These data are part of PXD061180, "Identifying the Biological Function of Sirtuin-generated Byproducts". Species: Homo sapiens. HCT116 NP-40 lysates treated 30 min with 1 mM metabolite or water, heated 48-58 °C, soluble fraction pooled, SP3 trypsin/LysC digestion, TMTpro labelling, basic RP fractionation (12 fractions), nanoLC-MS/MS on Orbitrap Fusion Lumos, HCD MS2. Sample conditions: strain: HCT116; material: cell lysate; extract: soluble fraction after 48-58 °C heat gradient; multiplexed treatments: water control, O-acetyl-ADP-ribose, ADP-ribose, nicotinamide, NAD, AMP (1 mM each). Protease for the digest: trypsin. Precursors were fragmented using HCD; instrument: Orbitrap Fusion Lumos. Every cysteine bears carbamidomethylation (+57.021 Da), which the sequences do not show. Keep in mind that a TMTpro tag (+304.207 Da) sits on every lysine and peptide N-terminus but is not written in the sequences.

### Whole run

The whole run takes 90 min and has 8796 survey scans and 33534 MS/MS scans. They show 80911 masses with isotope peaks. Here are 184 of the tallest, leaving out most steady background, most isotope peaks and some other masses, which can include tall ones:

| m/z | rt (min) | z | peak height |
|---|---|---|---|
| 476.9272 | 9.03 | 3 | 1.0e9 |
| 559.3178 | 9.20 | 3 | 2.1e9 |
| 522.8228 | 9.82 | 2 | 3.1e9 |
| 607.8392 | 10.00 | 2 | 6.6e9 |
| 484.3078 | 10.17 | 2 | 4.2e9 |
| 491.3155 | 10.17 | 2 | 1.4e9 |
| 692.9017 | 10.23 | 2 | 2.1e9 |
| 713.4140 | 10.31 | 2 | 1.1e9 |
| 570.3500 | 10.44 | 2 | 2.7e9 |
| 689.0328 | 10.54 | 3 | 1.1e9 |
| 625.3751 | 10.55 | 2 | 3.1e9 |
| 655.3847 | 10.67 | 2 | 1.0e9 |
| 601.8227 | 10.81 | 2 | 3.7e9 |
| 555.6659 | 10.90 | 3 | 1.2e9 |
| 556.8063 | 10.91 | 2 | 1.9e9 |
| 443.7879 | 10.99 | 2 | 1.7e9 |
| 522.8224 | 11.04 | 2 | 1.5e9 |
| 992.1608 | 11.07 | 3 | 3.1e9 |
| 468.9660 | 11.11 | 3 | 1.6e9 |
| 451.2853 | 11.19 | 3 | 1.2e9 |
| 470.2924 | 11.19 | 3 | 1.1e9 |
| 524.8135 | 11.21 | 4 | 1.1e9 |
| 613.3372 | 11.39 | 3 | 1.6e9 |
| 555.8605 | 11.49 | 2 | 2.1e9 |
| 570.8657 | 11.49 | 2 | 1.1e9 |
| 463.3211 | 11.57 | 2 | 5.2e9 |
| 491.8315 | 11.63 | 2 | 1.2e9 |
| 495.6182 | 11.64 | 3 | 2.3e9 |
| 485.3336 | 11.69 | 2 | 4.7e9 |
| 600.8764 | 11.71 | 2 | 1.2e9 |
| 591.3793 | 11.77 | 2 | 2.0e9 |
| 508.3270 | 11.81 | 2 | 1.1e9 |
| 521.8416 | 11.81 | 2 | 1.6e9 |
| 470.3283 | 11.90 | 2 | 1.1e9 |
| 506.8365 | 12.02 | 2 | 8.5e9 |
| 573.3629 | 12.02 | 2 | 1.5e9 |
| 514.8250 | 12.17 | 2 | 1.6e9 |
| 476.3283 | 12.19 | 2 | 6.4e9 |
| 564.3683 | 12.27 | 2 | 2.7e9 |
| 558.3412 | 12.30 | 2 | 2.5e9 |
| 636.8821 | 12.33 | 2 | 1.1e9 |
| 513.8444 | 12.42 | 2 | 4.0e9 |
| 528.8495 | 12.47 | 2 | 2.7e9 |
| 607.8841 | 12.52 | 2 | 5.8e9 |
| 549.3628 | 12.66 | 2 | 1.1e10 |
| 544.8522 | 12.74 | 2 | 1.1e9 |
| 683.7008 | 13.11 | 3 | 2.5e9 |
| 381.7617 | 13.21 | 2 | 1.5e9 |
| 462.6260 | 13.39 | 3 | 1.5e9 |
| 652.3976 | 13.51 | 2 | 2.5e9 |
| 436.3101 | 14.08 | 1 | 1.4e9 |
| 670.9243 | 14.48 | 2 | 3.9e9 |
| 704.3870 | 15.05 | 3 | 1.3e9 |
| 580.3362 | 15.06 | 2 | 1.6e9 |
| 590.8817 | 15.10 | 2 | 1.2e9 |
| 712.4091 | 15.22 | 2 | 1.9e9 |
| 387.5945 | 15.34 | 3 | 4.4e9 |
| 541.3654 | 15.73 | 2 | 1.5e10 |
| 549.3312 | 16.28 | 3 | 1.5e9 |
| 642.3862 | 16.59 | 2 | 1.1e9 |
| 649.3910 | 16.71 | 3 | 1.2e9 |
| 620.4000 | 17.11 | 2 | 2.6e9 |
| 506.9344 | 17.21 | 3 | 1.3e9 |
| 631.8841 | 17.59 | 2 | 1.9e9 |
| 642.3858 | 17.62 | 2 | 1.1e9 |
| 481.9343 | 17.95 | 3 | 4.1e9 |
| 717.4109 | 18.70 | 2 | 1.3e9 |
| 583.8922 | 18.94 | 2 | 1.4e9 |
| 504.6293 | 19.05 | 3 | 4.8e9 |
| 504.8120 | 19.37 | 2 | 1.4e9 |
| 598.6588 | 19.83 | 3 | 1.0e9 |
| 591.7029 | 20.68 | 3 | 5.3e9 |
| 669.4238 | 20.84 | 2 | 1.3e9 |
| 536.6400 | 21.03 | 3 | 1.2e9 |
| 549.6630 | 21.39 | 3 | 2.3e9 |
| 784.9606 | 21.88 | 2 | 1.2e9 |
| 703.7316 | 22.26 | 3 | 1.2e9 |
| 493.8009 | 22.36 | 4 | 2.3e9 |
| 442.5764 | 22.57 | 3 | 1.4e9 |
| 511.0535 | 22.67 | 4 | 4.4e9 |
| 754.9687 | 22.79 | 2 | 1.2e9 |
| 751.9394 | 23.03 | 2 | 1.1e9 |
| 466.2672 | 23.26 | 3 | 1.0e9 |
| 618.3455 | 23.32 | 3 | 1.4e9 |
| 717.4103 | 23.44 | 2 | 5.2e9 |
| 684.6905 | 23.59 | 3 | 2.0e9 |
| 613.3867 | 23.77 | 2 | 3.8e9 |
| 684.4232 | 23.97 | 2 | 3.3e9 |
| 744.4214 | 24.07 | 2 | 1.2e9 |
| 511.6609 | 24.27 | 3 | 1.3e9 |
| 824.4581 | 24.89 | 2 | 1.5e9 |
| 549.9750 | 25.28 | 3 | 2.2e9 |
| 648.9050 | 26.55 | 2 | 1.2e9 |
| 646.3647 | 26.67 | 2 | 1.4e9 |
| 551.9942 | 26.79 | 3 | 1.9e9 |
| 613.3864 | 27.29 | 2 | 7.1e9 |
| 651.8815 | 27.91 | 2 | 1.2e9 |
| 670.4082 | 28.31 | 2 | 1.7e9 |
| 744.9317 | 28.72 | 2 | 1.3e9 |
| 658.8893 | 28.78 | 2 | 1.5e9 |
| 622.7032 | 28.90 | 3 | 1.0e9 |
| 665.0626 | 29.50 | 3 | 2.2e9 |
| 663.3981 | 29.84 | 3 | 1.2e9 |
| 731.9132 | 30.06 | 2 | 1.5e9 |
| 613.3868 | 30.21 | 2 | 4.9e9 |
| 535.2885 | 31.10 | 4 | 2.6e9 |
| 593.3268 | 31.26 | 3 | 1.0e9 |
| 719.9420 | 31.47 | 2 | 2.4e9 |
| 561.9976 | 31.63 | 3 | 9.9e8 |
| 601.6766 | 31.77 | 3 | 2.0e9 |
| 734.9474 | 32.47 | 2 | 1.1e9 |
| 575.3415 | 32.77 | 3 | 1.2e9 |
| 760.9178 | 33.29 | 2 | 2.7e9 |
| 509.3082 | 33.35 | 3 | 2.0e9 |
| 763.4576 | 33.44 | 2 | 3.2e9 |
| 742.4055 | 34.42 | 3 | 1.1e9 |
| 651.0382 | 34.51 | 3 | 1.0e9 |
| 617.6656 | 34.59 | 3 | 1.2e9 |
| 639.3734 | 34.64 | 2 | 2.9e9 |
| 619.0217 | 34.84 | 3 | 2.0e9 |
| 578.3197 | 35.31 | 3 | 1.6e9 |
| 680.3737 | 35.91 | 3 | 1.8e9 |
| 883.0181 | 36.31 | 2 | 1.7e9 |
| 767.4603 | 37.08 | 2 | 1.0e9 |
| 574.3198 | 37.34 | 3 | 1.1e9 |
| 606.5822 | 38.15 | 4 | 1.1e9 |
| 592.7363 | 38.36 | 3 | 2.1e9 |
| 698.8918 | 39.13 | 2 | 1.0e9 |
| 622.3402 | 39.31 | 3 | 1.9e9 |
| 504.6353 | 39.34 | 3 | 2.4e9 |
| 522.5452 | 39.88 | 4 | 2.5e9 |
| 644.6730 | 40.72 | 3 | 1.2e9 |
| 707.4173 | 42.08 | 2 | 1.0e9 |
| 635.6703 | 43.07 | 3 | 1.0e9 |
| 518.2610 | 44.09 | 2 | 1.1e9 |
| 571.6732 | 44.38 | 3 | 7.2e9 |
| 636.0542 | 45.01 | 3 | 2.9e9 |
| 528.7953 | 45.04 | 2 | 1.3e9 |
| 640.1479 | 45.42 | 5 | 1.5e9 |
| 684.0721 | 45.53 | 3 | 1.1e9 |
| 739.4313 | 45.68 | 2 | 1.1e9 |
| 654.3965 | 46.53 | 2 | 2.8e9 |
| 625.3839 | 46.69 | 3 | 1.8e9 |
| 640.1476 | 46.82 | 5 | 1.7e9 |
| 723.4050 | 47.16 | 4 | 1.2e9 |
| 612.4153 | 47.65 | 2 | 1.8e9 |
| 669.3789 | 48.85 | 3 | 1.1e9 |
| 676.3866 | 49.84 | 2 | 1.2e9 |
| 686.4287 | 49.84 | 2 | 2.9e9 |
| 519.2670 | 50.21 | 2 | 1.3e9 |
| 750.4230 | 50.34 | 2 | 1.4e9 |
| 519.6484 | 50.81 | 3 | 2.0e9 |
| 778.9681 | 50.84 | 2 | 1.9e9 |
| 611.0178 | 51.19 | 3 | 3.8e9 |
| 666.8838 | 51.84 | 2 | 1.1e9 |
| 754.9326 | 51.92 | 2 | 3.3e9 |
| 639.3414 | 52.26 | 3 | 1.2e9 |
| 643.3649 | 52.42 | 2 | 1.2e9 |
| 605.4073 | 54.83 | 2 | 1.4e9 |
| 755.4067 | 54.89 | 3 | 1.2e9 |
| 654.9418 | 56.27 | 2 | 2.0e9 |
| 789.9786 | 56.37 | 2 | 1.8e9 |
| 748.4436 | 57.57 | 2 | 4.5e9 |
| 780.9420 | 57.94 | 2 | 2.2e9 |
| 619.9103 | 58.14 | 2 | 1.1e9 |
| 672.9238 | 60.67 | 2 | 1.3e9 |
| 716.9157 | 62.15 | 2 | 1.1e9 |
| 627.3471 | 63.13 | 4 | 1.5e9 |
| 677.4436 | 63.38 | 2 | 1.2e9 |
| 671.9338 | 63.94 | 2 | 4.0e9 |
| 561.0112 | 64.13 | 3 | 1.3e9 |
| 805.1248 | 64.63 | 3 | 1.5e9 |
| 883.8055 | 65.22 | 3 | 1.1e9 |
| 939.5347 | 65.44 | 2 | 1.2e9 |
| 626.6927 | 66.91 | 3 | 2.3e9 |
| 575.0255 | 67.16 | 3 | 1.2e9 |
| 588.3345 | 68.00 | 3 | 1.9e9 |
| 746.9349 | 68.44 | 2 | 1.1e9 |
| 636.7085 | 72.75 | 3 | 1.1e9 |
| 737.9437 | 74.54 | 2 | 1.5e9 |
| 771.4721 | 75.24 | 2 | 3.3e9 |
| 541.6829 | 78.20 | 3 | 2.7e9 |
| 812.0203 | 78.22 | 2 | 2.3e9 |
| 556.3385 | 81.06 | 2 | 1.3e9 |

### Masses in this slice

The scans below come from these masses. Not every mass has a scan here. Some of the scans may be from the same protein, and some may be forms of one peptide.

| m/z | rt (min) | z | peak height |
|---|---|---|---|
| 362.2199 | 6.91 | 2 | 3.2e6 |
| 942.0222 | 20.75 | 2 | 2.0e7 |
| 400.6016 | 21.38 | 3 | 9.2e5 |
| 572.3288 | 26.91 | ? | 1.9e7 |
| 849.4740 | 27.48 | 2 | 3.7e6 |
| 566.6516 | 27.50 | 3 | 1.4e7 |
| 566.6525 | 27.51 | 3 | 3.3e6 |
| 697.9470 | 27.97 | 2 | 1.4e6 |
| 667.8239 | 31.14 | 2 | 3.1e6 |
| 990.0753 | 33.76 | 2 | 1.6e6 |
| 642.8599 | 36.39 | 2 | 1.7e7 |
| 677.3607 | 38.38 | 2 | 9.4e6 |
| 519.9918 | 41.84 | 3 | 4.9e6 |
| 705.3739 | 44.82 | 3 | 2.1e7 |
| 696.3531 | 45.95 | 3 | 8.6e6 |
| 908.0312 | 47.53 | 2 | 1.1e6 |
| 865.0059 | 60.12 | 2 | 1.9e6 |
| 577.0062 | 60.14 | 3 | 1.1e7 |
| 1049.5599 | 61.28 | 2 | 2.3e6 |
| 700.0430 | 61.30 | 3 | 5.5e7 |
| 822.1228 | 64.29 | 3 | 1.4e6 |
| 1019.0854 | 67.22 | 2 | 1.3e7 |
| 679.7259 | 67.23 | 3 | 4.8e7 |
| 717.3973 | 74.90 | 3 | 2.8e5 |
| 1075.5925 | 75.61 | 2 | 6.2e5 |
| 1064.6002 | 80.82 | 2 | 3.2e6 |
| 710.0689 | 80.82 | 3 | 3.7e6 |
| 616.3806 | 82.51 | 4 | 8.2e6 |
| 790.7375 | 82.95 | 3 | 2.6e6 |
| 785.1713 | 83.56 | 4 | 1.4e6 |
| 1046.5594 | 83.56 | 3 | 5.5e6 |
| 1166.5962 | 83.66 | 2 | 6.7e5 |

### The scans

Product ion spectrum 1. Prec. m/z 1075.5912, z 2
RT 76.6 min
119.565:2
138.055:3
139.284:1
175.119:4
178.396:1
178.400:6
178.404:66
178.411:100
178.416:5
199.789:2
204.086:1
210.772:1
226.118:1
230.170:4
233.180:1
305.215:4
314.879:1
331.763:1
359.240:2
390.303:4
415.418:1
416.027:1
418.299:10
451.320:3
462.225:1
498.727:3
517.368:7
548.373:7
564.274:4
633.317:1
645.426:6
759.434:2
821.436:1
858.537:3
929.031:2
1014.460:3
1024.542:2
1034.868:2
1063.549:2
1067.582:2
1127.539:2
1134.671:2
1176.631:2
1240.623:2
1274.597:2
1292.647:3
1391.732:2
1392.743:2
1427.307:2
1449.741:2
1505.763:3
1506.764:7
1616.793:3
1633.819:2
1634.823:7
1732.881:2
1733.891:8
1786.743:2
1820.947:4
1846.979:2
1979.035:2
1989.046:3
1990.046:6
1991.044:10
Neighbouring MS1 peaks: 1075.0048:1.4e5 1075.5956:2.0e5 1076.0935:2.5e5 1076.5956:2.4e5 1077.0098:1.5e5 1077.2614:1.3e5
Candidate: LVQGGVFQEEAVTEALR (90%)
From: 5-oxoprolinase (OPLAH, O14841)
Assignments:
* 175.119 = y1
* 305.215 = tag ion
* 359.240 = y3
* 390.303 = a1
* 418.299 = b1
* 517.368 = b2
* 645.426 = b3
* 759.434 = y7
* 858.537 = b6
* 1292.647 = y11
* 1505.763 = y14
* 1616.793 = y15-NH3
* 1633.819 = y15
* 1732.881 = y16
Likely interfering peptide: SQMESM(ox)LISGYALNCVVGSQGM(ox)PK (3+), giving y1 451.320, y2 548.373, b6 1014.460, y7 1024.542, b7 1127.539, b8 1240.623

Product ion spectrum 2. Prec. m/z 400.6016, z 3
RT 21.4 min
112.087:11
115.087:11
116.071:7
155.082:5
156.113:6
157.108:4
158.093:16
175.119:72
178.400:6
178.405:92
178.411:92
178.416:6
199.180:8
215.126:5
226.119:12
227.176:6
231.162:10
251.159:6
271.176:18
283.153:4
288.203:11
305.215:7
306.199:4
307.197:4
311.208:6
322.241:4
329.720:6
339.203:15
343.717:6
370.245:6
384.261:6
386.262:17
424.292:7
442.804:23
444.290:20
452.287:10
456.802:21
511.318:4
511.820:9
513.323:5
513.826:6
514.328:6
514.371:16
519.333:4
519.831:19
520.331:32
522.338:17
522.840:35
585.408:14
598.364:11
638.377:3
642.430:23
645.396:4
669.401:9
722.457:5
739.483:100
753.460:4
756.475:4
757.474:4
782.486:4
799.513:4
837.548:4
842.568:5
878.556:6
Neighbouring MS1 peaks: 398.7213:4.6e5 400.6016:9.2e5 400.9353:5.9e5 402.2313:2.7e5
Candidate: RPGALLLR (99%)
From: Tapasin (TAPBP, O15533)
Assignments:
* 112.087 = Imm-R-NH3
* 157.108 = y1-H2O
* 158.093 = y1-NH3
* 175.119 = y1
* 226.119 = internal PGA
* 231.162 = b1^2
* 271.176 = y2-NH3
* 288.203 = y2
* 305.215 = tag ion
* 339.203 = internal PGAL
* 343.717 = b4^2
* 370.245 = y7^2
* 384.261 = y3-NH3
* 452.287 = internal PGALL
* 456.802 = b6^2
* 514.371 = y4
* 585.408 = y5
* 598.364 = b3-NH3
* 642.430 = y6
* 669.401 = b4-NH3
* 722.457 = y7-NH3
* 739.483 = y7
* 782.486 = b5-NH3
* 799.513 = b5

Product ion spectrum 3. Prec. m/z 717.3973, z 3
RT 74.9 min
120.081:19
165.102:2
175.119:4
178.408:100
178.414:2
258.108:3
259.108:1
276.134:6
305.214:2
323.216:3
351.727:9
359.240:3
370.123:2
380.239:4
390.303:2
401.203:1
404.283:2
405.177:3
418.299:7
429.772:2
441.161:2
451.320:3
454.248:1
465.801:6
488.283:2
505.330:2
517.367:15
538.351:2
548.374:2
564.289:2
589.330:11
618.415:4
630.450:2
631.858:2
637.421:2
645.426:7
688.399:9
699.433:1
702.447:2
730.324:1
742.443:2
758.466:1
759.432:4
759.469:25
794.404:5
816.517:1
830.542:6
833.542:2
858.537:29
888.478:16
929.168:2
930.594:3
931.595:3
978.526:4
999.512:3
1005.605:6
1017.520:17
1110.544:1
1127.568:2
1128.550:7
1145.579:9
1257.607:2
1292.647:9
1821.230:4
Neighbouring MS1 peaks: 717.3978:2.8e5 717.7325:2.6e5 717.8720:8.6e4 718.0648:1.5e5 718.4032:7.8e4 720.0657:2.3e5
The same neutral mass as scan 1, in a different charge state, but 2 min earlier. The peaks in common include scan 1's b1, b2, b3, b6, y1, y3, y7 and y11.
Candidate: LVQGGVFQEEAVTEALR (99%)
From: 5-oxoprolinase (OPLAH, O14841)
Assignments:
* 120.081 = Imm-F
* 175.119 = y1
* 258.108 = internal QE
* 276.134 = internal FQ
* 305.214 = tag ion
* 359.240 = y3
* 390.303 = a1
* 401.203 = internal EAVT
* 405.177 = internal FQE
* 418.299 = b1
* 488.283 = y4
* 517.367 = b2
* 564.289 = y10-H2O^2
* 589.330 = y5
* 645.426 = b3
* 688.399 = y6
* 702.447 = b4
* 742.443 = b5-NH3
* 759.432 = y7
* 759.469 = b5
* 830.542 = a6
* 858.537 = b6
* 888.478 = y8
* 999.512 = y9-H2O
* 1005.605 = b7
* 1017.520 = y9
* 1127.568 = y10-H2O
* 1128.550 = y10-NH3
* 1145.579 = y10
* 1292.647 = y11

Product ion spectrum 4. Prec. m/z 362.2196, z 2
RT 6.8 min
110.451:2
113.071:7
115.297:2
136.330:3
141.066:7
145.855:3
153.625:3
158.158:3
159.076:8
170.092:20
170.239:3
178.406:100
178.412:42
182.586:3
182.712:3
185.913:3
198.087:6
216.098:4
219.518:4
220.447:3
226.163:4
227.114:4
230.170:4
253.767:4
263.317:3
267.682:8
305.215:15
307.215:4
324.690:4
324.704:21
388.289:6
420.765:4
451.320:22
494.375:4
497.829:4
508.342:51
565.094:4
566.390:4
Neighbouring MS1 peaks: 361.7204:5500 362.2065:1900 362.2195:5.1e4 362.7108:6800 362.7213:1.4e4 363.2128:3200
Candidate: none found

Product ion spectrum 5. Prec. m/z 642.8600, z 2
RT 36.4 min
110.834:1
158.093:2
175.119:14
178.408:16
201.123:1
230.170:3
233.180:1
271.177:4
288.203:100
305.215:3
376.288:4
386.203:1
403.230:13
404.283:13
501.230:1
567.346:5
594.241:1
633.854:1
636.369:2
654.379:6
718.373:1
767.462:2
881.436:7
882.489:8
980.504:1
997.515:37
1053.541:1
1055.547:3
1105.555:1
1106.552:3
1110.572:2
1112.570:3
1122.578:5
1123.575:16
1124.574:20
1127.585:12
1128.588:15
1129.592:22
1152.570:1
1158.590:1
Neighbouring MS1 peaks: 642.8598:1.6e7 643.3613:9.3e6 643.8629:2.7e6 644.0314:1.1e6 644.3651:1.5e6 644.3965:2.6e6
Candidate: VYSLDDIR (99%)
From: DNA replication licensing factor MCM6 (MCM6, Q14566)
Assignments:
* 158.093 = y1-NH3
* 175.119 = y1
* 201.123 = internal SL
* 271.177 = y2-NH3
* 288.203 = y2
* 305.215 = tag ion
* 376.288 = a1
* 386.203 = y3-NH3
* 403.230 = y3
* 404.283 = b1
* 501.230 = y4-NH3
* 567.346 = b2
* 633.854 = p-H2O^2
* 636.369 = b3-H2O
* 654.379 = b3
* 718.373 = y6
* 767.462 = b4
* 881.436 = y7
* 882.489 = b5
* 997.515 = b6

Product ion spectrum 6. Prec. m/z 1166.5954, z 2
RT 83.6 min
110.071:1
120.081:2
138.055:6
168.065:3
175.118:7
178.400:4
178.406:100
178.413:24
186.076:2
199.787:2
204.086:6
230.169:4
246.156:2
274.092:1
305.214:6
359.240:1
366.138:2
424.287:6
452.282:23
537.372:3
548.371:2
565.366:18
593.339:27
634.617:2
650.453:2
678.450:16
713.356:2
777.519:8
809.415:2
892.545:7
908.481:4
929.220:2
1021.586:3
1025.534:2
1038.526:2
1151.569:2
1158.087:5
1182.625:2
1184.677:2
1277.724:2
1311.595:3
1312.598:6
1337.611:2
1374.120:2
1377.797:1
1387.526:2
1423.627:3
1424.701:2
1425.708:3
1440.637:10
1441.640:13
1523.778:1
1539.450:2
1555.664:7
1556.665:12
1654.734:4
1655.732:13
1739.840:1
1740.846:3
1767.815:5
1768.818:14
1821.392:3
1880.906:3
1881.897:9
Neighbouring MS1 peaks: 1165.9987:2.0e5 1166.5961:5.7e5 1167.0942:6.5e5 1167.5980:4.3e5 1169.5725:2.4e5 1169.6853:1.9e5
Candidate: FILVDECNEVTDYAIAR (99%)
From: DNA replication licensing factor MCM6 (MCM6, Q14566)
Assignments:
* 120.081 = Imm-F
* 175.118 = y1
* 246.156 = y2
* 305.214 = tag ion
* 359.240 = y3
* 424.287 = a1
* 452.282 = b1
* 537.372 = a2
* 565.366 = b2
* 593.339 = y5
* 650.453 = a3
* 678.450 = b3
* 777.519 = b4
* 809.415 = y7
* 892.545 = b5
* 908.481 = y8
* 1021.586 = b6
* 1151.569 = y10
* 1158.087 = p-NH3^2
* 1311.595 = y11
* 1424.701 = b9
* 1425.708 = b9 M+1
* 1440.637 = y12
* 1441.640 = y12 M+1
* 1523.778 = b10
* 1555.664 = y13
* 1556.665 = y13 M+1
* 1654.734 = y14
* 1739.840 = b12
* 1740.846 = b12 M+1
* 1767.815 = y15
* 1880.906 = y16

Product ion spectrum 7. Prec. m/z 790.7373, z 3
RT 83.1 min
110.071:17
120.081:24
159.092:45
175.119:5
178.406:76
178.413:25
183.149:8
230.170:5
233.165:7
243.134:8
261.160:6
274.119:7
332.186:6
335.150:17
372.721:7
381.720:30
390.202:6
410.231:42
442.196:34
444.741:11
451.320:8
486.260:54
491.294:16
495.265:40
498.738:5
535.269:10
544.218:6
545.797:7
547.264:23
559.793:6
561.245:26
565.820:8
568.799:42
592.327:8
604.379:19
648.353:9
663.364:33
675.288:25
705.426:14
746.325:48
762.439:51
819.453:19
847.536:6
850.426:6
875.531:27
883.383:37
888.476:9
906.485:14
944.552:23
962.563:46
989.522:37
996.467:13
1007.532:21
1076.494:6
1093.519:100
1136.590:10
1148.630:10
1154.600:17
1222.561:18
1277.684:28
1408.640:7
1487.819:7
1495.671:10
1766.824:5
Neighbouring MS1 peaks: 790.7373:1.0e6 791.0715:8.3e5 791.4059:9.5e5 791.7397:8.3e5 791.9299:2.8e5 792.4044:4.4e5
Candidate: WITGLSWEPLHANPECR (99%)
From: Notchless protein homolog 1 (NLE1, Q9NVX2)
Assignments:
* 110.071 = Imm-H
* 159.092 = Imm-W
* 175.119 = y1
* 274.119 = internal SW
* 335.150 = y2
* 442.196 = y7^2
* 491.294 = b1
* 498.738 = y8^2
* 544.218 = y4-NH3
* 547.264 = y9^2
* 561.245 = y4
* 604.379 = b2
* 675.288 = y5
* 705.426 = b3
* 746.325 = y6
* 847.536 = a5
* 875.531 = b5
* 883.383 = y7
* 944.552 = b6-H2O
* 962.563 = b6
* 996.467 = y8
* 1076.494 = y9-NH3
* 1093.519 = y9
* 1222.561 = y10
* 1277.684 = b8
* 1408.640 = y11
* 1487.819 = b10
* 1495.671 = y12
* 1766.824 = y15

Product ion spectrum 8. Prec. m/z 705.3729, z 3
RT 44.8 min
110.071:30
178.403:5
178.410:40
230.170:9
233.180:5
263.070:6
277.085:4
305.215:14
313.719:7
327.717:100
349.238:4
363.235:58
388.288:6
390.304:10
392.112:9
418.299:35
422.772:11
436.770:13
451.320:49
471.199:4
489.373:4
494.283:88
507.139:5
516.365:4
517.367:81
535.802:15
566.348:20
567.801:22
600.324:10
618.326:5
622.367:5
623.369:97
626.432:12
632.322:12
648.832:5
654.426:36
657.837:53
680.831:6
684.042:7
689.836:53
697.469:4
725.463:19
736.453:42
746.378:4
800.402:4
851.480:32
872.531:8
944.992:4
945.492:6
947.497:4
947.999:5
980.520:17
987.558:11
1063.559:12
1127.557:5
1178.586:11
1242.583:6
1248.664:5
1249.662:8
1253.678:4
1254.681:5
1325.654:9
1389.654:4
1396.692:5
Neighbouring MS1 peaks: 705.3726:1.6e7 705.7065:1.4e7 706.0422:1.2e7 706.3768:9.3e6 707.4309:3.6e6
Candidate: IVHAFDM(ox)EDLGDK (99%)
From: CDGSH iron-sulfur domain-containing protein 1 (CISD1, Q9NZ45)
Assignments:
* 110.071 = Imm-H
* 263.070 = internal DM(ox)
* 277.085 = internal M(ox)E
* 305.215 = tag ion
* 327.717 = b3^2
* 363.235 = b4^2
* 390.304 = a1
* 392.112 = internal DM(ox)E
* 418.299 = b1
* 436.770 = b5^2
* 451.320 = y1
* 471.199 = internal HAFD
* 489.373 = a2
* 494.283 = b6^2
* 507.139 = internal DM(ox)ED
* 517.367 = b2
* 566.348 = y2
* 567.801 = b7^2
* 623.369 = y3
* 626.432 = a3
* 632.322 = b8^2
* 654.426 = b3
* 680.831 = b9-H2O^2
* 684.042 = p-CH4SO^3
* 689.836 = b9^2
* 697.469 = a4
* 725.463 = b4
* 736.453 = y4
* 746.378 = b10^2
* 851.480 = y5
* 872.531 = b5
* 980.520 = y6
* 987.558 = b6
* 1063.559 = y7-CH4SO
* 1127.557 = y7
* 1178.586 = y8-CH4SO
* 1242.583 = y8
* 1325.654 = y9-CH4SO
* 1389.654 = y9
* 1396.692 = y10-CH4SO

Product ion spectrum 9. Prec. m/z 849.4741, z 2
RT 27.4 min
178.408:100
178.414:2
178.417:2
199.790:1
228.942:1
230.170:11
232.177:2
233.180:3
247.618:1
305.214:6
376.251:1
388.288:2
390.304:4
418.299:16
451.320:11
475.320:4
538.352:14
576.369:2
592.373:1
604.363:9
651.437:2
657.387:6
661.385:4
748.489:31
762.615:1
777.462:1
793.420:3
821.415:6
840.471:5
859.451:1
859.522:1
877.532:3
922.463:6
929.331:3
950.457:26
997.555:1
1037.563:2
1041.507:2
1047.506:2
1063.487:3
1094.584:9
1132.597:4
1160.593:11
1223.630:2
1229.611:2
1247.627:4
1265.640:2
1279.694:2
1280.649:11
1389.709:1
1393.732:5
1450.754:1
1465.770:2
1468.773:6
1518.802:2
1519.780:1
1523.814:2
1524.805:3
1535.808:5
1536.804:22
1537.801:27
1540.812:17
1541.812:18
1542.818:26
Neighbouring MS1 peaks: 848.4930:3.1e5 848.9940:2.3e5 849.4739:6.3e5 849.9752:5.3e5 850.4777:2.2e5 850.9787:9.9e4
Candidate: LGEGCEPISK (99%)
From: tRNA methyltransferase 10 homolog A (TRMT10A, Q8TBZ6)
Assignments:
* 305.214 = tag ion
* 390.304 = a1
* 418.299 = b1
* 451.320 = y1
* 475.320 = b2
* 538.352 = y2
* 576.369 = a3
* 604.363 = b3
* 651.437 = y3
* 661.385 = b4
* 748.489 = y4
* 793.420 = a5
* 821.415 = b5
* 840.471 = p-H2O^2
* 859.522 = y5-H2O
* 877.532 = y5
* 922.463 = a6
* 950.457 = b6
* 1037.563 = y6
* 1047.506 = b7
* 1094.584 = y7
* 1132.597 = a8
* 1160.593 = b8
* 1223.630 = y8
* 1229.611 = b9-H2O
* 1247.627 = b9
* 1280.649 = y9

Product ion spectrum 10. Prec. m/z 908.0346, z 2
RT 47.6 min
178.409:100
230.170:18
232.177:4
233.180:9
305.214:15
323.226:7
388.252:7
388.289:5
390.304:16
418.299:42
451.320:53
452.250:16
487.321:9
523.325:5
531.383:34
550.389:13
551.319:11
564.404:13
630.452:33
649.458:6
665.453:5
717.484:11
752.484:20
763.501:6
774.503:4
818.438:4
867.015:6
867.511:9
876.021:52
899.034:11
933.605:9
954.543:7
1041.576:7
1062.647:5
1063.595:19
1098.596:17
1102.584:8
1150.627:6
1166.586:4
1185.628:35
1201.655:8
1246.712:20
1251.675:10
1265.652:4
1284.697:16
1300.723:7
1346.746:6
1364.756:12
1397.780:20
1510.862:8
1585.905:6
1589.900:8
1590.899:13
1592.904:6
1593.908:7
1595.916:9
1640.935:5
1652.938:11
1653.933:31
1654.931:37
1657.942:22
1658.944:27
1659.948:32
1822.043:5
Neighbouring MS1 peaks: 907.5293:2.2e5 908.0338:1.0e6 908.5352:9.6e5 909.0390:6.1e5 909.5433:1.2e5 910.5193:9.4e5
Candidate: LLVSGSSDSTLK (90%)
From: Notchless protein homolog 1 (NLE1, Q9NVX2)
Assignments:
* 305.214 = tag ion
* 390.304 = a1
* 418.299 = b1
* 451.320 = y1
* 531.383 = b2
* 564.404 = y2
* 630.452 = b3
* 665.453 = y3
* 717.484 = b4
* 752.484 = y4
* 774.503 = b5
* 867.511 = y5
* 899.034 = p-H2O^2
* 954.543 = y6
* 1041.576 = y7
* 1063.595 = b8
* 1098.596 = y8
* 1150.627 = b9
* 1185.628 = y9
* 1251.675 = b10
* 1284.697 = y10
* 1346.746 = b11-H2O
* 1364.756 = b11
* 1397.780 = y11

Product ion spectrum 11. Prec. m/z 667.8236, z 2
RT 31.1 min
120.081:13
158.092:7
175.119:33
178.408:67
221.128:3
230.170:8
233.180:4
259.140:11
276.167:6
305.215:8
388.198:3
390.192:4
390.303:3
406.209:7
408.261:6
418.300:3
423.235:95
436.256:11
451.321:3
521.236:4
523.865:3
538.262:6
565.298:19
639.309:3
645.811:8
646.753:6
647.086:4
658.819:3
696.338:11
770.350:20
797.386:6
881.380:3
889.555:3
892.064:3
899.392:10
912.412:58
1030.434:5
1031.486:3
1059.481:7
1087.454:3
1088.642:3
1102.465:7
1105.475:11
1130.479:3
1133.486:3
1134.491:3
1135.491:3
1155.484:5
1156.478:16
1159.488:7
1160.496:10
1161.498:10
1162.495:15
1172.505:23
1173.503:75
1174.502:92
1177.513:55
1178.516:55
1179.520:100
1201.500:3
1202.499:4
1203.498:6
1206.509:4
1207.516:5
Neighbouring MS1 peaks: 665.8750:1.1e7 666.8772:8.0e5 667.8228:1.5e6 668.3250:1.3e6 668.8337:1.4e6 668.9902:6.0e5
Candidate: none found

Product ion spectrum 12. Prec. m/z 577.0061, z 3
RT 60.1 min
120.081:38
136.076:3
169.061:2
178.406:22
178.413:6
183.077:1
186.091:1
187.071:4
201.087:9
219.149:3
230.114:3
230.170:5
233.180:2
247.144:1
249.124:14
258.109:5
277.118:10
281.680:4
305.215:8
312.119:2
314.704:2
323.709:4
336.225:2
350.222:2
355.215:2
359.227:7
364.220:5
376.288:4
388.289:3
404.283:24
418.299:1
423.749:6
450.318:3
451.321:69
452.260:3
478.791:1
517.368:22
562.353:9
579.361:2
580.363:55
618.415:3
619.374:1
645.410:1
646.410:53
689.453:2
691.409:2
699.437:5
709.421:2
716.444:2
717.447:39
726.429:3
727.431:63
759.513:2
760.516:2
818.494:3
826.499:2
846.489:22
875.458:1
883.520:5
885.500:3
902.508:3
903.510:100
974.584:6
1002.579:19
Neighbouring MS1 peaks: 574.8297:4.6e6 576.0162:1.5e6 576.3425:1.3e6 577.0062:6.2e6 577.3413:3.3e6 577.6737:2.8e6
Candidate: VLEAEGVFEK (99%)
From: CD109 antigen (CD109, Q6YHK3)
Assignments:
* 120.081 = Imm-F
* 169.061 = internal EG-H2O
* 183.077 = internal EA-H2O
* 187.071 = internal EG
* 201.087 = internal EA
* 219.149 = internal VF-CO
* 247.144 = internal VF
* 249.124 = internal FE-CO
* 258.109 = internal AEG
* 277.118 = internal FE
* 281.680 = y2-H2O^2
* 305.215 = tag ion
* 355.215 = y3-H2O^2
* 364.220 = y3^2
* 376.288 = a1
* 404.283 = b1
* 451.321 = y1
* 517.368 = b2
* 562.353 = y2-H2O
* 580.363 = y2
* 618.415 = a3
* 646.410 = b3
* 689.453 = a4
* 699.437 = b4-H2O
* 709.421 = y3-H2O
* 717.447 = b4
* 727.431 = y3
* 818.494 = a5
* 826.499 = y4
* 846.489 = b5
* 883.520 = y5
* 885.500 = b6-H2O
* 903.510 = b6
* 974.584 = a7
* 1002.579 = b7

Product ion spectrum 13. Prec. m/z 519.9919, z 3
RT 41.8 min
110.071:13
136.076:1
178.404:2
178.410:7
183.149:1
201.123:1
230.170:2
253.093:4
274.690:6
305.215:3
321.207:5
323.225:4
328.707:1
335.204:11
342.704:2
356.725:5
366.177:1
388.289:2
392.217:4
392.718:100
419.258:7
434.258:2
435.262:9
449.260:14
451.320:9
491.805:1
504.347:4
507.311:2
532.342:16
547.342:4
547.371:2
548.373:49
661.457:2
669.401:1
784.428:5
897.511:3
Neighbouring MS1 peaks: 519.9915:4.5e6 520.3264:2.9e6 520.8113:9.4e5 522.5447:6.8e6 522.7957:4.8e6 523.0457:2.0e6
Candidate: NIHDLIPK (99%)
From: DIS3-like exonuclease 1 (DIS3L, Q8TF46)
Assignments:
* 110.071 = Imm-H
* 253.093 = internal HD
* 274.690 = y2^2
* 305.215 = tag ion
* 335.204 = b3^2
* 366.177 = internal IHD
* 392.718 = b4^2
* 419.258 = b1
* 449.260 = b5^2
* 451.320 = y1
* 504.347 = a2
* 532.342 = b2
* 548.373 = y2
* 661.457 = y3
* 669.401 = b3
* 784.428 = b4
* 897.511 = b5

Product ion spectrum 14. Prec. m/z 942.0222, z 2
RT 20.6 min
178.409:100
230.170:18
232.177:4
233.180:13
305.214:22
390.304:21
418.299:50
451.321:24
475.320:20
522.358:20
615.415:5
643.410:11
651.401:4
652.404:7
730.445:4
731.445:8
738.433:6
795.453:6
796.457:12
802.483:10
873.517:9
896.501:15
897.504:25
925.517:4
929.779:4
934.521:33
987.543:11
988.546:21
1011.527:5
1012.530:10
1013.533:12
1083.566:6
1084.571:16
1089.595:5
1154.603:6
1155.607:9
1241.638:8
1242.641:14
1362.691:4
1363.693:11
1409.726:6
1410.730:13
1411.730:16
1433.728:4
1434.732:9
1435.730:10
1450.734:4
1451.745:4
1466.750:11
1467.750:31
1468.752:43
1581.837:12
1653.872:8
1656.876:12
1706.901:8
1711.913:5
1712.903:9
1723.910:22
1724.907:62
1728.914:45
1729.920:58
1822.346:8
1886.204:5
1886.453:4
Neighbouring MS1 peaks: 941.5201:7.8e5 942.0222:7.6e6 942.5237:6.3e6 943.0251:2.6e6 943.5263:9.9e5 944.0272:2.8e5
Candidate: LGPASAADTGSEAK (99%)
From: Telomeric repeat-binding factor 2-interacting protein 1 (TERF2IP, Q9NYB0)
Assignments:
* 305.214 = tag ion
* 390.304 = a1
* 418.299 = b1
* 451.321 = y1
* 475.320 = b2
* 522.358 = y2
* 615.415 = a4
* 643.410 = b4
* 651.401 = y3
* 730.445 = b5
* 738.433 = y4
* 795.453 = y5
* 896.501 = y6
* 987.543 = b8
* 1011.527 = y7

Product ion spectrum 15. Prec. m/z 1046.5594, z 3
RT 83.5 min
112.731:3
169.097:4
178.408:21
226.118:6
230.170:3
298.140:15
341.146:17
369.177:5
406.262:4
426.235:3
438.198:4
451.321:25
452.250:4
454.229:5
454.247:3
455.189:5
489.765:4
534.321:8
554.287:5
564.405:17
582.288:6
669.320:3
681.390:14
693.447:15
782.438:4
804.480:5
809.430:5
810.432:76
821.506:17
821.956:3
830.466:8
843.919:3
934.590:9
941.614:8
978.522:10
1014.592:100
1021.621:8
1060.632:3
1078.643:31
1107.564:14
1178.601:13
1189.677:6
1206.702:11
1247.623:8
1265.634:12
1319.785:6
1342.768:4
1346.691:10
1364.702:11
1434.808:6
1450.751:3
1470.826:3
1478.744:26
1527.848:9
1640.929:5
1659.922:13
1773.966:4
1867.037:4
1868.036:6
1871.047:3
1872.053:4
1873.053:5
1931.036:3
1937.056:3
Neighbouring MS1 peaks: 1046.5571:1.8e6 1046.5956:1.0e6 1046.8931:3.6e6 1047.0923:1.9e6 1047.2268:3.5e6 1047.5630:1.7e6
Candidate: TGAFEPAEASVNPQDLQGSLQELK (99%)
From: Notchless protein homolog 1 (NLE1, Q9NVX2)
Assignments:
* 169.097 = internal PA
* 226.118 = internal PQ
* 298.140 = internal EPA
* 341.146 = internal PQD
* 369.177 = internal PAEA
* 406.262 = b1
* 451.321 = y1
* 454.229 = internal PQDL
* 455.189 = internal NPQD
* 534.321 = b3
* 564.405 = y2
* 582.288 = internal PQDLQ
* 681.390 = b4
* 693.447 = y3
* 782.438 = a5
* 804.480 = y4-NH3
* 810.432 = b5
* 821.506 = y4
* 821.956 = y12-NH3^2
* 830.466 = y12^2
* 934.590 = y5
* 978.522 = b7
* 1021.621 = y6
* 1060.632 = y7-H2O
* 1078.643 = y7
* 1107.564 = b8
* 1178.601 = b9
* 1189.677 = y8-NH3
* 1206.702 = y8
* 1247.623 = b10-H2O
* 1265.634 = b10
* 1319.785 = y9
* 1346.691 = b11-H2O
* 1364.702 = b11
* 1434.808 = y10
* 1450.751 = a12
* 1478.744 = b12
* 1659.922 = y12
* 1773.966 = y13

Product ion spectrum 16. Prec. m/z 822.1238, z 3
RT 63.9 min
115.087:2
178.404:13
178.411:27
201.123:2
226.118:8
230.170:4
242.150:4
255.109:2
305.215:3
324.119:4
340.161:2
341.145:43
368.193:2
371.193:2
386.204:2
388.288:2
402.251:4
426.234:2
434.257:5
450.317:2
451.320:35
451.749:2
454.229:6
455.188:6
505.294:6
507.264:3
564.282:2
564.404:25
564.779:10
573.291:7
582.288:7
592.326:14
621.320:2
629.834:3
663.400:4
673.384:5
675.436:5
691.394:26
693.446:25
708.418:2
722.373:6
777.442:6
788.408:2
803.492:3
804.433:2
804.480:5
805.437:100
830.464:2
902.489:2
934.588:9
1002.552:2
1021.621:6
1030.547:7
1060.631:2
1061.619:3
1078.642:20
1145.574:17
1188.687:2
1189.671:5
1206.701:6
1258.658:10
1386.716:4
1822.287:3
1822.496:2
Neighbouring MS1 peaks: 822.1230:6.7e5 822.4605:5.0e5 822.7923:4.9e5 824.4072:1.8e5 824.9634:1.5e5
Compared with scan 15, the neutral mass is about 673.31 Da lighter. Recurring here: that scan's y1, y2, y3, y5, y6, y7, y8 and y12^2. Moved by the same mass: that scan's b8 to 434.257 (b1 here), b9 to 505.294 (b2 here), b10 to 592.326 (b3 here), b11 to 691.394 (b4 here), b12 to 805.437 (b5 here).
Candidate: EASVNPQDLQGSLQELK (99%)
From: Notchless protein homolog 1 (NLE1, Q9NVX2)
Assignments:
* 201.123 = internal SL
* 226.118 = internal PQ
* 242.150 = internal LQ
* 305.215 = tag ion
* 340.161 = internal NPQ
* 341.145 = internal PQD
* 371.193 = internal LQE
* 386.204 = internal LQGS
* 402.251 = y4-H2O^2
* 434.257 = b1
* 451.320 = y1
* 454.229 = internal PQDL
* 455.188 = internal NPQD
* 505.294 = b2
* 564.404 = y2
* 582.288 = internal PQDLQ
* 592.326 = b3
* 663.400 = a4
* 673.384 = b4-H2O
* 675.436 = y3-H2O
* 691.394 = b4
* 693.446 = y3
* 777.442 = a5
* 788.408 = b5-NH3
* 803.492 = y4-H2O
* 804.480 = y4-NH3
* 805.437 = b5
* 830.464 = y12^2
* 902.489 = b6
* 934.588 = y5
* 1002.552 = a7
* 1021.621 = y6
* 1030.547 = b7
* 1060.631 = y7-H2O
* 1061.619 = y7-NH3
* 1078.642 = y7
* 1145.574 = b8
* 1188.687 = y8-H2O
* 1189.671 = y8-NH3
* 1206.701 = y8
* 1258.658 = b9
* 1386.716 = b10

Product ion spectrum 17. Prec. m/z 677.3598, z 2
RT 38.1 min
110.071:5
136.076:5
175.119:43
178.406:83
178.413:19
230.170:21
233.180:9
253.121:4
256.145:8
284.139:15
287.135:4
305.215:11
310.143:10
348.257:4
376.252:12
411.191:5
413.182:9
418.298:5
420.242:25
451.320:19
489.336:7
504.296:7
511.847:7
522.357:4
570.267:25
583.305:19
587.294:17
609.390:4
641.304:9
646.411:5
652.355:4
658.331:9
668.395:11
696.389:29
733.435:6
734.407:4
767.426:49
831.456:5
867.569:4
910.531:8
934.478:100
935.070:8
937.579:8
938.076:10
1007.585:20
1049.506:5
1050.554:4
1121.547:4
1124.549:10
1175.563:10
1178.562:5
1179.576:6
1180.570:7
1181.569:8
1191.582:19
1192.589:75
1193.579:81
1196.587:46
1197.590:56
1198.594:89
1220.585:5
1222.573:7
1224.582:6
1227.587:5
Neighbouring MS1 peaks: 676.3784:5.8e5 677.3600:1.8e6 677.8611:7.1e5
Candidate: DYIAPWER (99%)
From: Nonsense-mediated mRNA decay factor SMG9 (SMG9, Q9H0W8)
Assignments:
* 136.076 = Imm-Y
* 175.119 = y1
* 287.135 = y2-NH3
* 305.215 = tag ion
* 413.182 = internal PWE
* 420.242 = b1
* 570.267 = y4-NH3
* 583.305 = b2
* 587.294 = y4
* 641.304 = y5-NH3
* 658.331 = y5
* 668.395 = a3
* 696.389 = b3
* 767.426 = b4
* 934.478 = y7
* 1050.554 = b6

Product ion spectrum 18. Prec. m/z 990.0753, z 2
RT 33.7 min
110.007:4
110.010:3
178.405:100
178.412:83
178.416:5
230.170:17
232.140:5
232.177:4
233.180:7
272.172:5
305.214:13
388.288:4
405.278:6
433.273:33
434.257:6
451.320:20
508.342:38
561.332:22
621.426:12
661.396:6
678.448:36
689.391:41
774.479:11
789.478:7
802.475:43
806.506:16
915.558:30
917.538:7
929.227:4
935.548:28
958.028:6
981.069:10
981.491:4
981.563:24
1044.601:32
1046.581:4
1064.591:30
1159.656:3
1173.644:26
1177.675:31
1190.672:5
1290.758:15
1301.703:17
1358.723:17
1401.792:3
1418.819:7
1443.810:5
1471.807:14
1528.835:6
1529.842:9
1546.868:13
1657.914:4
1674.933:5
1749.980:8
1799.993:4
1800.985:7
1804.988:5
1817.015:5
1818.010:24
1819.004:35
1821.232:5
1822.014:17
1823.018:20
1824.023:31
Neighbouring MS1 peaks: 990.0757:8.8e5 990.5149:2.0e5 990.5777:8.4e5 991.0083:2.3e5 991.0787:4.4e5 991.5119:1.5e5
Candidate: QQQILEEQGLGK (99%)
From: Calmodulin-regulated spectrin-associated protein 1 (CAMSAP1, Q5T5Y3)
Assignments:
* 305.214 = tag ion
* 405.278 = a1
* 433.273 = b1
* 451.320 = y1
* 508.342 = y2
* 561.332 = b2
* 621.426 = y3
* 661.396 = a3
* 678.448 = y4
* 689.391 = b3
* 774.479 = a4
* 789.478 = y5-NH3
* 802.475 = b4
* 806.506 = y5
* 915.558 = b5
* 917.538 = y6-H2O
* 935.548 = y6
* 981.069 = p-H2O^2
* 981.563 = p-NH3^2
* 1044.601 = b6
* 1046.581 = y7-H2O
* 1064.591 = y7
* 1159.656 = y8-H2O
* 1173.644 = b7
* 1177.675 = y8
* 1290.758 = y9
* 1301.703 = b8
* 1358.723 = b9
* 1401.792 = y10-NH3
* 1418.819 = y10
* 1443.810 = a10
* 1471.807 = b10
* 1528.835 = b11
* 1529.842 = y11-NH3
* 1546.868 = y11

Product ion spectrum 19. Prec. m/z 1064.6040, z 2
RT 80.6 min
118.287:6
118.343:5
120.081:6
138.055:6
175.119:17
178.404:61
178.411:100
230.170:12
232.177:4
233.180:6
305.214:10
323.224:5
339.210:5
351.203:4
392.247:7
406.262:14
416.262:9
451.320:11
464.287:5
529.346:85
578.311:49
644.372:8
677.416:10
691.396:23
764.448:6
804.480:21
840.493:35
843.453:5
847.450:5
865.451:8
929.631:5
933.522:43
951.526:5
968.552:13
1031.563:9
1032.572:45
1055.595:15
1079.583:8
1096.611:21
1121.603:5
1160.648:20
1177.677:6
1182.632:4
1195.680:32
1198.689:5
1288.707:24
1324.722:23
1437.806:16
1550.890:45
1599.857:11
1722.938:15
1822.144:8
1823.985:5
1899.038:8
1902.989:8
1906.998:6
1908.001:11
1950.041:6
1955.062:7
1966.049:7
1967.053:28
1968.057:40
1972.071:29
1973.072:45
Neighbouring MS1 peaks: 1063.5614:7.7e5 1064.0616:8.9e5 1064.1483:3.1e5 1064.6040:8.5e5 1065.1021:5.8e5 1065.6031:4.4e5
Candidate: TGDLLEVQQPVDLGALR (99%)
From: 5-oxoprolinase (OPLAH, O14841)
Assignments:
* 175.119 = y1
* 305.214 = tag ion
* 406.262 = b1
* 416.262 = y4
* 529.346 = y5
* 578.311 = b3
* 644.372 = y6
* 691.396 = b4
* 804.480 = b5
* 840.493 = y8
* 933.522 = b6
* 951.526 = y9-NH3
* 968.552 = y9
* 1055.595 = p-H2O^2
* 1079.583 = y10-NH3
* 1096.611 = y10
* 1160.648 = b8
* 1177.677 = y11-H2O
* 1195.680 = y11
* 1288.707 = b9
* 1324.722 = y12
* 1437.806 = y13
* 1550.890 = y14
* 1599.857 = b12
* 1722.938 = y16
* 1823.985 = b15-NH3

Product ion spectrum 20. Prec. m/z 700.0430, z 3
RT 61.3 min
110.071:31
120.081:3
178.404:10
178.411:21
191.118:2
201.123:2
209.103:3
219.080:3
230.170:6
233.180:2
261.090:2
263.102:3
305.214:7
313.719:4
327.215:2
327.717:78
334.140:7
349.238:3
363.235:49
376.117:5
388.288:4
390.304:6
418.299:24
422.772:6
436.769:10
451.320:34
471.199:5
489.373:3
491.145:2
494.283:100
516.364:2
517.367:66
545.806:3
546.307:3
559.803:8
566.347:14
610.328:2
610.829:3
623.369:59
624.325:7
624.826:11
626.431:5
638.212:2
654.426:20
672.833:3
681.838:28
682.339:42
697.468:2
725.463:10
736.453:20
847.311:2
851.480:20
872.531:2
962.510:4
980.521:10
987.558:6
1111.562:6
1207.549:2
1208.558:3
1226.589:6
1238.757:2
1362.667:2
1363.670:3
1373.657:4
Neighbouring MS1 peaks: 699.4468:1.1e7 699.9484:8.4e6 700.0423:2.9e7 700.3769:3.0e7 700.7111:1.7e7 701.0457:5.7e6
Relative to scan 8, this peptide measures about 15.99 Da lighter. Shared peaks include that scan's b6, b6^2, y1, y2, y3, y4, y5 and y6. Moved by the same mass, divided by the ion's charge: that scan's b7^2 to 559.803, b8^2 to 624.325, b9^2 to 681.838, y7 to 1111.562, y8 to 1226.589.
Candidate: IVHAFDMEDLGDK (99%)
From: CDGSH iron-sulfur domain-containing protein 1 (CISD1, Q9NZ45)
Assignments:
* 110.071 = Imm-H
* 120.081 = Imm-F
* 209.103 = internal HA
* 261.090 = internal ME
* 263.102 = internal FD
* 305.214 = tag ion
* 327.717 = b3^2
* 334.140 = internal AFD
* 363.235 = b4^2
* 376.117 = internal DME
* 390.304 = a1
* 418.299 = b1
* 436.769 = b5^2
* 451.320 = y1
* 471.199 = internal HAFD
* 489.373 = a2
* 491.145 = internal DMED
* 494.283 = b6^2
* 517.367 = b2
* 559.803 = b7^2
* 566.347 = y2
* 623.369 = y3
* 624.325 = b8^2
* 624.826 = b8^2 M+1
* 626.431 = a3
* 654.426 = b3
* 672.833 = b9-H2O^2
* 681.838 = b9^2
* 682.339 = b9^2 M+1
* 697.468 = a4
* 725.463 = b4
* 736.453 = y4
* 851.480 = y5
* 872.531 = b5
* 962.510 = y6-H2O
* 980.521 = y6
* 987.558 = b6
* 1111.562 = y7
* 1226.589 = y8
* 1362.667 = b9
* 1363.670 = b9 M+1
* 1373.657 = y9

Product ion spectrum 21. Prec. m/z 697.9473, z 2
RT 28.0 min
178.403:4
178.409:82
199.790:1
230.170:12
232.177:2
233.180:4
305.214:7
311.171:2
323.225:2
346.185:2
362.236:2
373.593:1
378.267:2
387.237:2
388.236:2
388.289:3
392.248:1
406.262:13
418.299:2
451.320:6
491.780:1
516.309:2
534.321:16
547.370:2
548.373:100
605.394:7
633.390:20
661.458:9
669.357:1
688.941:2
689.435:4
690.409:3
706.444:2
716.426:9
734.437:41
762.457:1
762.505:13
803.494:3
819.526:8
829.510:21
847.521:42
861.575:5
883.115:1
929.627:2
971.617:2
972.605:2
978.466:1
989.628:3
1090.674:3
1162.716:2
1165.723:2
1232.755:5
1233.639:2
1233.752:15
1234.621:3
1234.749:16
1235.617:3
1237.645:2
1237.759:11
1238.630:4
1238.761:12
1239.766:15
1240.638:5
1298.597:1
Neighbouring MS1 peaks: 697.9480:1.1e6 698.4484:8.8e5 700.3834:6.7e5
Candidate: TQISLPK (70%)
Assignments:
* 305.214 = tag ion
* 378.267 = a1
* 406.262 = b1
* 451.320 = y1
* 516.309 = b2-H2O
* 534.321 = b2
* 548.373 = y2
* 661.458 = y3
* 688.941 = p-H2O^2
* 689.435 = p-NH3^2
* 706.444 = a4
* 716.426 = b4-H2O
* 734.437 = b4
* 819.526 = a5
* 829.510 = b5-H2O
* 847.521 = b5
* 861.575 = y5
* 971.617 = y6-H2O
* 972.605 = y6-NH3
* 989.628 = y6

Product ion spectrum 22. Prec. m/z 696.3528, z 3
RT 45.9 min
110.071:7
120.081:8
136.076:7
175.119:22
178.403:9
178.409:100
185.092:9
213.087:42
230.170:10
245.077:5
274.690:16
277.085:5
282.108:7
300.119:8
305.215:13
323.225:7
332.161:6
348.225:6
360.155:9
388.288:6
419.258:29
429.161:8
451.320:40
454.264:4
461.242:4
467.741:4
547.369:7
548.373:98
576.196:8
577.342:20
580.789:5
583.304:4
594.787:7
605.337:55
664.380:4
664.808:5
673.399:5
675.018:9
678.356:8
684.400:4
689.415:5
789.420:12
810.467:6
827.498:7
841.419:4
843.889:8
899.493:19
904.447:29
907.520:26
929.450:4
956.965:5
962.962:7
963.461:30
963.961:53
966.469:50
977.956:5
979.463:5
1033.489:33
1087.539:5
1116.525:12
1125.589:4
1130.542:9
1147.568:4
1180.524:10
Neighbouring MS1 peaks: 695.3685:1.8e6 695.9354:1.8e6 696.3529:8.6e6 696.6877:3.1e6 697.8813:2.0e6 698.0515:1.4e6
Candidate: NWPSDEM(ox)PDFPK (99%)
From: Rho GTPase-activating protein 1 (ARHGAP1, Q07960)
Assignments:
* 120.081 = Imm-F
* 185.092 = internal PS
* 213.087 = internal PD
* 245.077 = internal DE
* 274.690 = y2^2
* 277.085 = internal EM(ox)
* 282.108 = internal PSD-H2O
* 300.119 = internal PSD
* 305.215 = tag ion
* 348.225 = y3^2
* 360.155 = internal PDF
* 419.258 = b1
* 429.161 = internal PSDE
* 451.320 = y1
* 454.264 = y5^2
* 548.373 = y2
* 576.196 = internal PSDEM(ox)
* 577.342 = a2
* 605.337 = b2
* 675.018 = p-CH4SO^3
* 789.420 = b4
* 810.467 = y4
* 904.447 = b5
* 907.520 = y5
* 1033.489 = b6
* 1116.525 = b7-CH4SO
* 1180.524 = b7

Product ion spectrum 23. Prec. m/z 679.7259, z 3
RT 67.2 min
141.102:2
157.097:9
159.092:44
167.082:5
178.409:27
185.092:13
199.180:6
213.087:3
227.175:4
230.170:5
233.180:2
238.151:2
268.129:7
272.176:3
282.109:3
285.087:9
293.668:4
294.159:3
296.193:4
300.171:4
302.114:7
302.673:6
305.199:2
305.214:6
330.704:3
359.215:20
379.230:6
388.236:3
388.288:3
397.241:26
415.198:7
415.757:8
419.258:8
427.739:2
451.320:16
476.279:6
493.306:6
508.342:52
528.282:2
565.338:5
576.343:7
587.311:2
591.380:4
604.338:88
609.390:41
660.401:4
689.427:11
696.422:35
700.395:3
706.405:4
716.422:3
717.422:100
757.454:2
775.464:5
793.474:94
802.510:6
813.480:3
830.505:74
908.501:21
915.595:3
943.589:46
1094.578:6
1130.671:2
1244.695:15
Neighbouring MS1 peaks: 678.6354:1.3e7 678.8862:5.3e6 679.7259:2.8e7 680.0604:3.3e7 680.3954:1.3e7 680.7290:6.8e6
Candidate: NGQILLWDPSTGK (99%)
From: Notchless protein homolog 1 (NLE1, Q9NVX2)
Assignments:
* 157.097 = internal PS-CO
* 159.092 = Imm-W
* 167.082 = internal PS-H2O
* 185.092 = internal PS
* 199.180 = internal IL-CO
* 213.087 = internal DP
* 227.175 = internal IL
* 272.176 = internal LW-CO
* 296.193 = y3-H2O^2
* 300.171 = internal LW
* 302.114 = internal WD
* 305.199 = y3^2
* 305.214 = tag ion
* 388.236 = y5-H2O^2
* 397.241 = y5^2
* 415.198 = internal LWD
* 419.258 = b1
* 451.320 = y1
* 476.279 = b2
* 508.342 = y2
* 528.282 = internal LLWD
* 576.343 = a3
* 587.311 = b3-NH3
* 591.380 = y3-H2O
* 604.338 = b3
* 609.390 = y3
* 689.427 = a4
* 696.422 = y4
* 700.395 = b4-NH3
* 717.422 = b4
* 775.464 = y5-H2O
* 793.474 = y5
* 802.510 = a5
* 813.480 = b5-NH3
* 830.505 = b5
* 908.501 = y6
* 915.595 = a6
* 943.589 = b6
* 1094.578 = y7
* 1244.695 = b8

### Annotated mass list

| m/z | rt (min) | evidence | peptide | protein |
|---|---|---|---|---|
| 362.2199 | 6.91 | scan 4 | unassigned | - |
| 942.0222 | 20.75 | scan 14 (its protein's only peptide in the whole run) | LGPASAADTGSEAK | TERF2IP (rests on one peptide) |
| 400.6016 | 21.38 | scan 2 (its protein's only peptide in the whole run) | RPGALLLR | TAPBP (rests on one peptide) |
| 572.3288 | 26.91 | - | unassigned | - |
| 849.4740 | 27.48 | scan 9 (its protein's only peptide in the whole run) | LGEGCEPISK | TRMT10A (rests on one peptide) |
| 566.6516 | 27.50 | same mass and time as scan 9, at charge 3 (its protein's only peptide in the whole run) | LGEGCEPISK | TRMT10A (rests on one peptide) |
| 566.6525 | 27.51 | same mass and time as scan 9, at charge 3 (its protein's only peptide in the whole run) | LGEGCEPISK | TRMT10A (rests on one peptide) |
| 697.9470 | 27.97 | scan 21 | TQISLPK (uncertain) | - |
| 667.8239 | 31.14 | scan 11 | unassigned | - |
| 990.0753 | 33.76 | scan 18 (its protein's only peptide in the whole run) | QQQILEEQGLGK | CAMSAP1 (rests on one peptide) |
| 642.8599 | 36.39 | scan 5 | VYSLDDIR | MCM6 |
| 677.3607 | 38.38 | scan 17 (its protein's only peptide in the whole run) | DYIAPWER | SMG9 (rests on one peptide) |
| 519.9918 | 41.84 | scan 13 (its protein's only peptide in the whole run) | NIHDLIPK | DIS3L (rests on one peptide) |
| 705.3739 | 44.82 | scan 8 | IVHAFDM(ox)EDLGDK | CISD1 |
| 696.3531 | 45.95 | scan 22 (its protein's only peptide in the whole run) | NWPSDEM(ox)PDFPK | ARHGAP1 (rests on one peptide) |
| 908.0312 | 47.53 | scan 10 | LLVSGSSDSTLK | NLE1 |
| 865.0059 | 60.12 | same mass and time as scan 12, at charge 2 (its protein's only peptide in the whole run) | VLEAEGVFEK | CD109 (rests on one peptide) |
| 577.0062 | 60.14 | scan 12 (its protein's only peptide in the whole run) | VLEAEGVFEK | CD109 (rests on one peptide) |
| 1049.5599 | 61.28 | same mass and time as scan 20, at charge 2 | IVHAFDMEDLGDK | CISD1 |
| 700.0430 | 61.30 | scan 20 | IVHAFDMEDLGDK | CISD1 |
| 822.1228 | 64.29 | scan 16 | EASVNPQDLQGSLQELK | NLE1 |
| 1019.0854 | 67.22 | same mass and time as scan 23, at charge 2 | NGQILLWDPSTGK | NLE1 |
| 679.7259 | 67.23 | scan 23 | NGQILLWDPSTGK | NLE1 |
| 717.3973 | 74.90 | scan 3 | LVQGGVFQEEAVTEALR | OPLAH |
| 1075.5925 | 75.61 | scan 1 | LVQGGVFQEEAVTEALR | OPLAH |
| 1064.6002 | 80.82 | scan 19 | TGDLLEVQQPVDLGALR | OPLAH |
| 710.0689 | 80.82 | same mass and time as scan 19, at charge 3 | TGDLLEVQQPVDLGALR | OPLAH |
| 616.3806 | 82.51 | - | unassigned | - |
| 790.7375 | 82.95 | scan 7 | WITGLSWEPLHANPECR | NLE1 |
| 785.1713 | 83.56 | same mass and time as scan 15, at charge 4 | TGAFEPAEASVNPQDLQGSLQELK | NLE1 |
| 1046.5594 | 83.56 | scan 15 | TGAFEPAEASVNPQDLQGSLQELK | NLE1 |
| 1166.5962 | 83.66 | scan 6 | FILVDECNEVTDYAIAR | MCM6 |

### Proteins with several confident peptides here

- Scans 1, 3 and 19: 2 peptides of 5-oxoprolinase (OPLAH, O14841). These scans cover residues 157-173 and 886-902 of its 1288 residues.
- Scans 5 and 6: 2 peptides of DNA replication licensing factor MCM6 (MCM6, Q14566). These scans cover residues 534-550 and 566-573 of its 821 residues.
- Scans 7, 10, 15, 16 and 23: 5 peptides of Notchless protein homolog 1 (NLE1, Q9NVX2). These scans cover residues 177-189, 201-217, 303-326 and 428-439 of its 485 residues.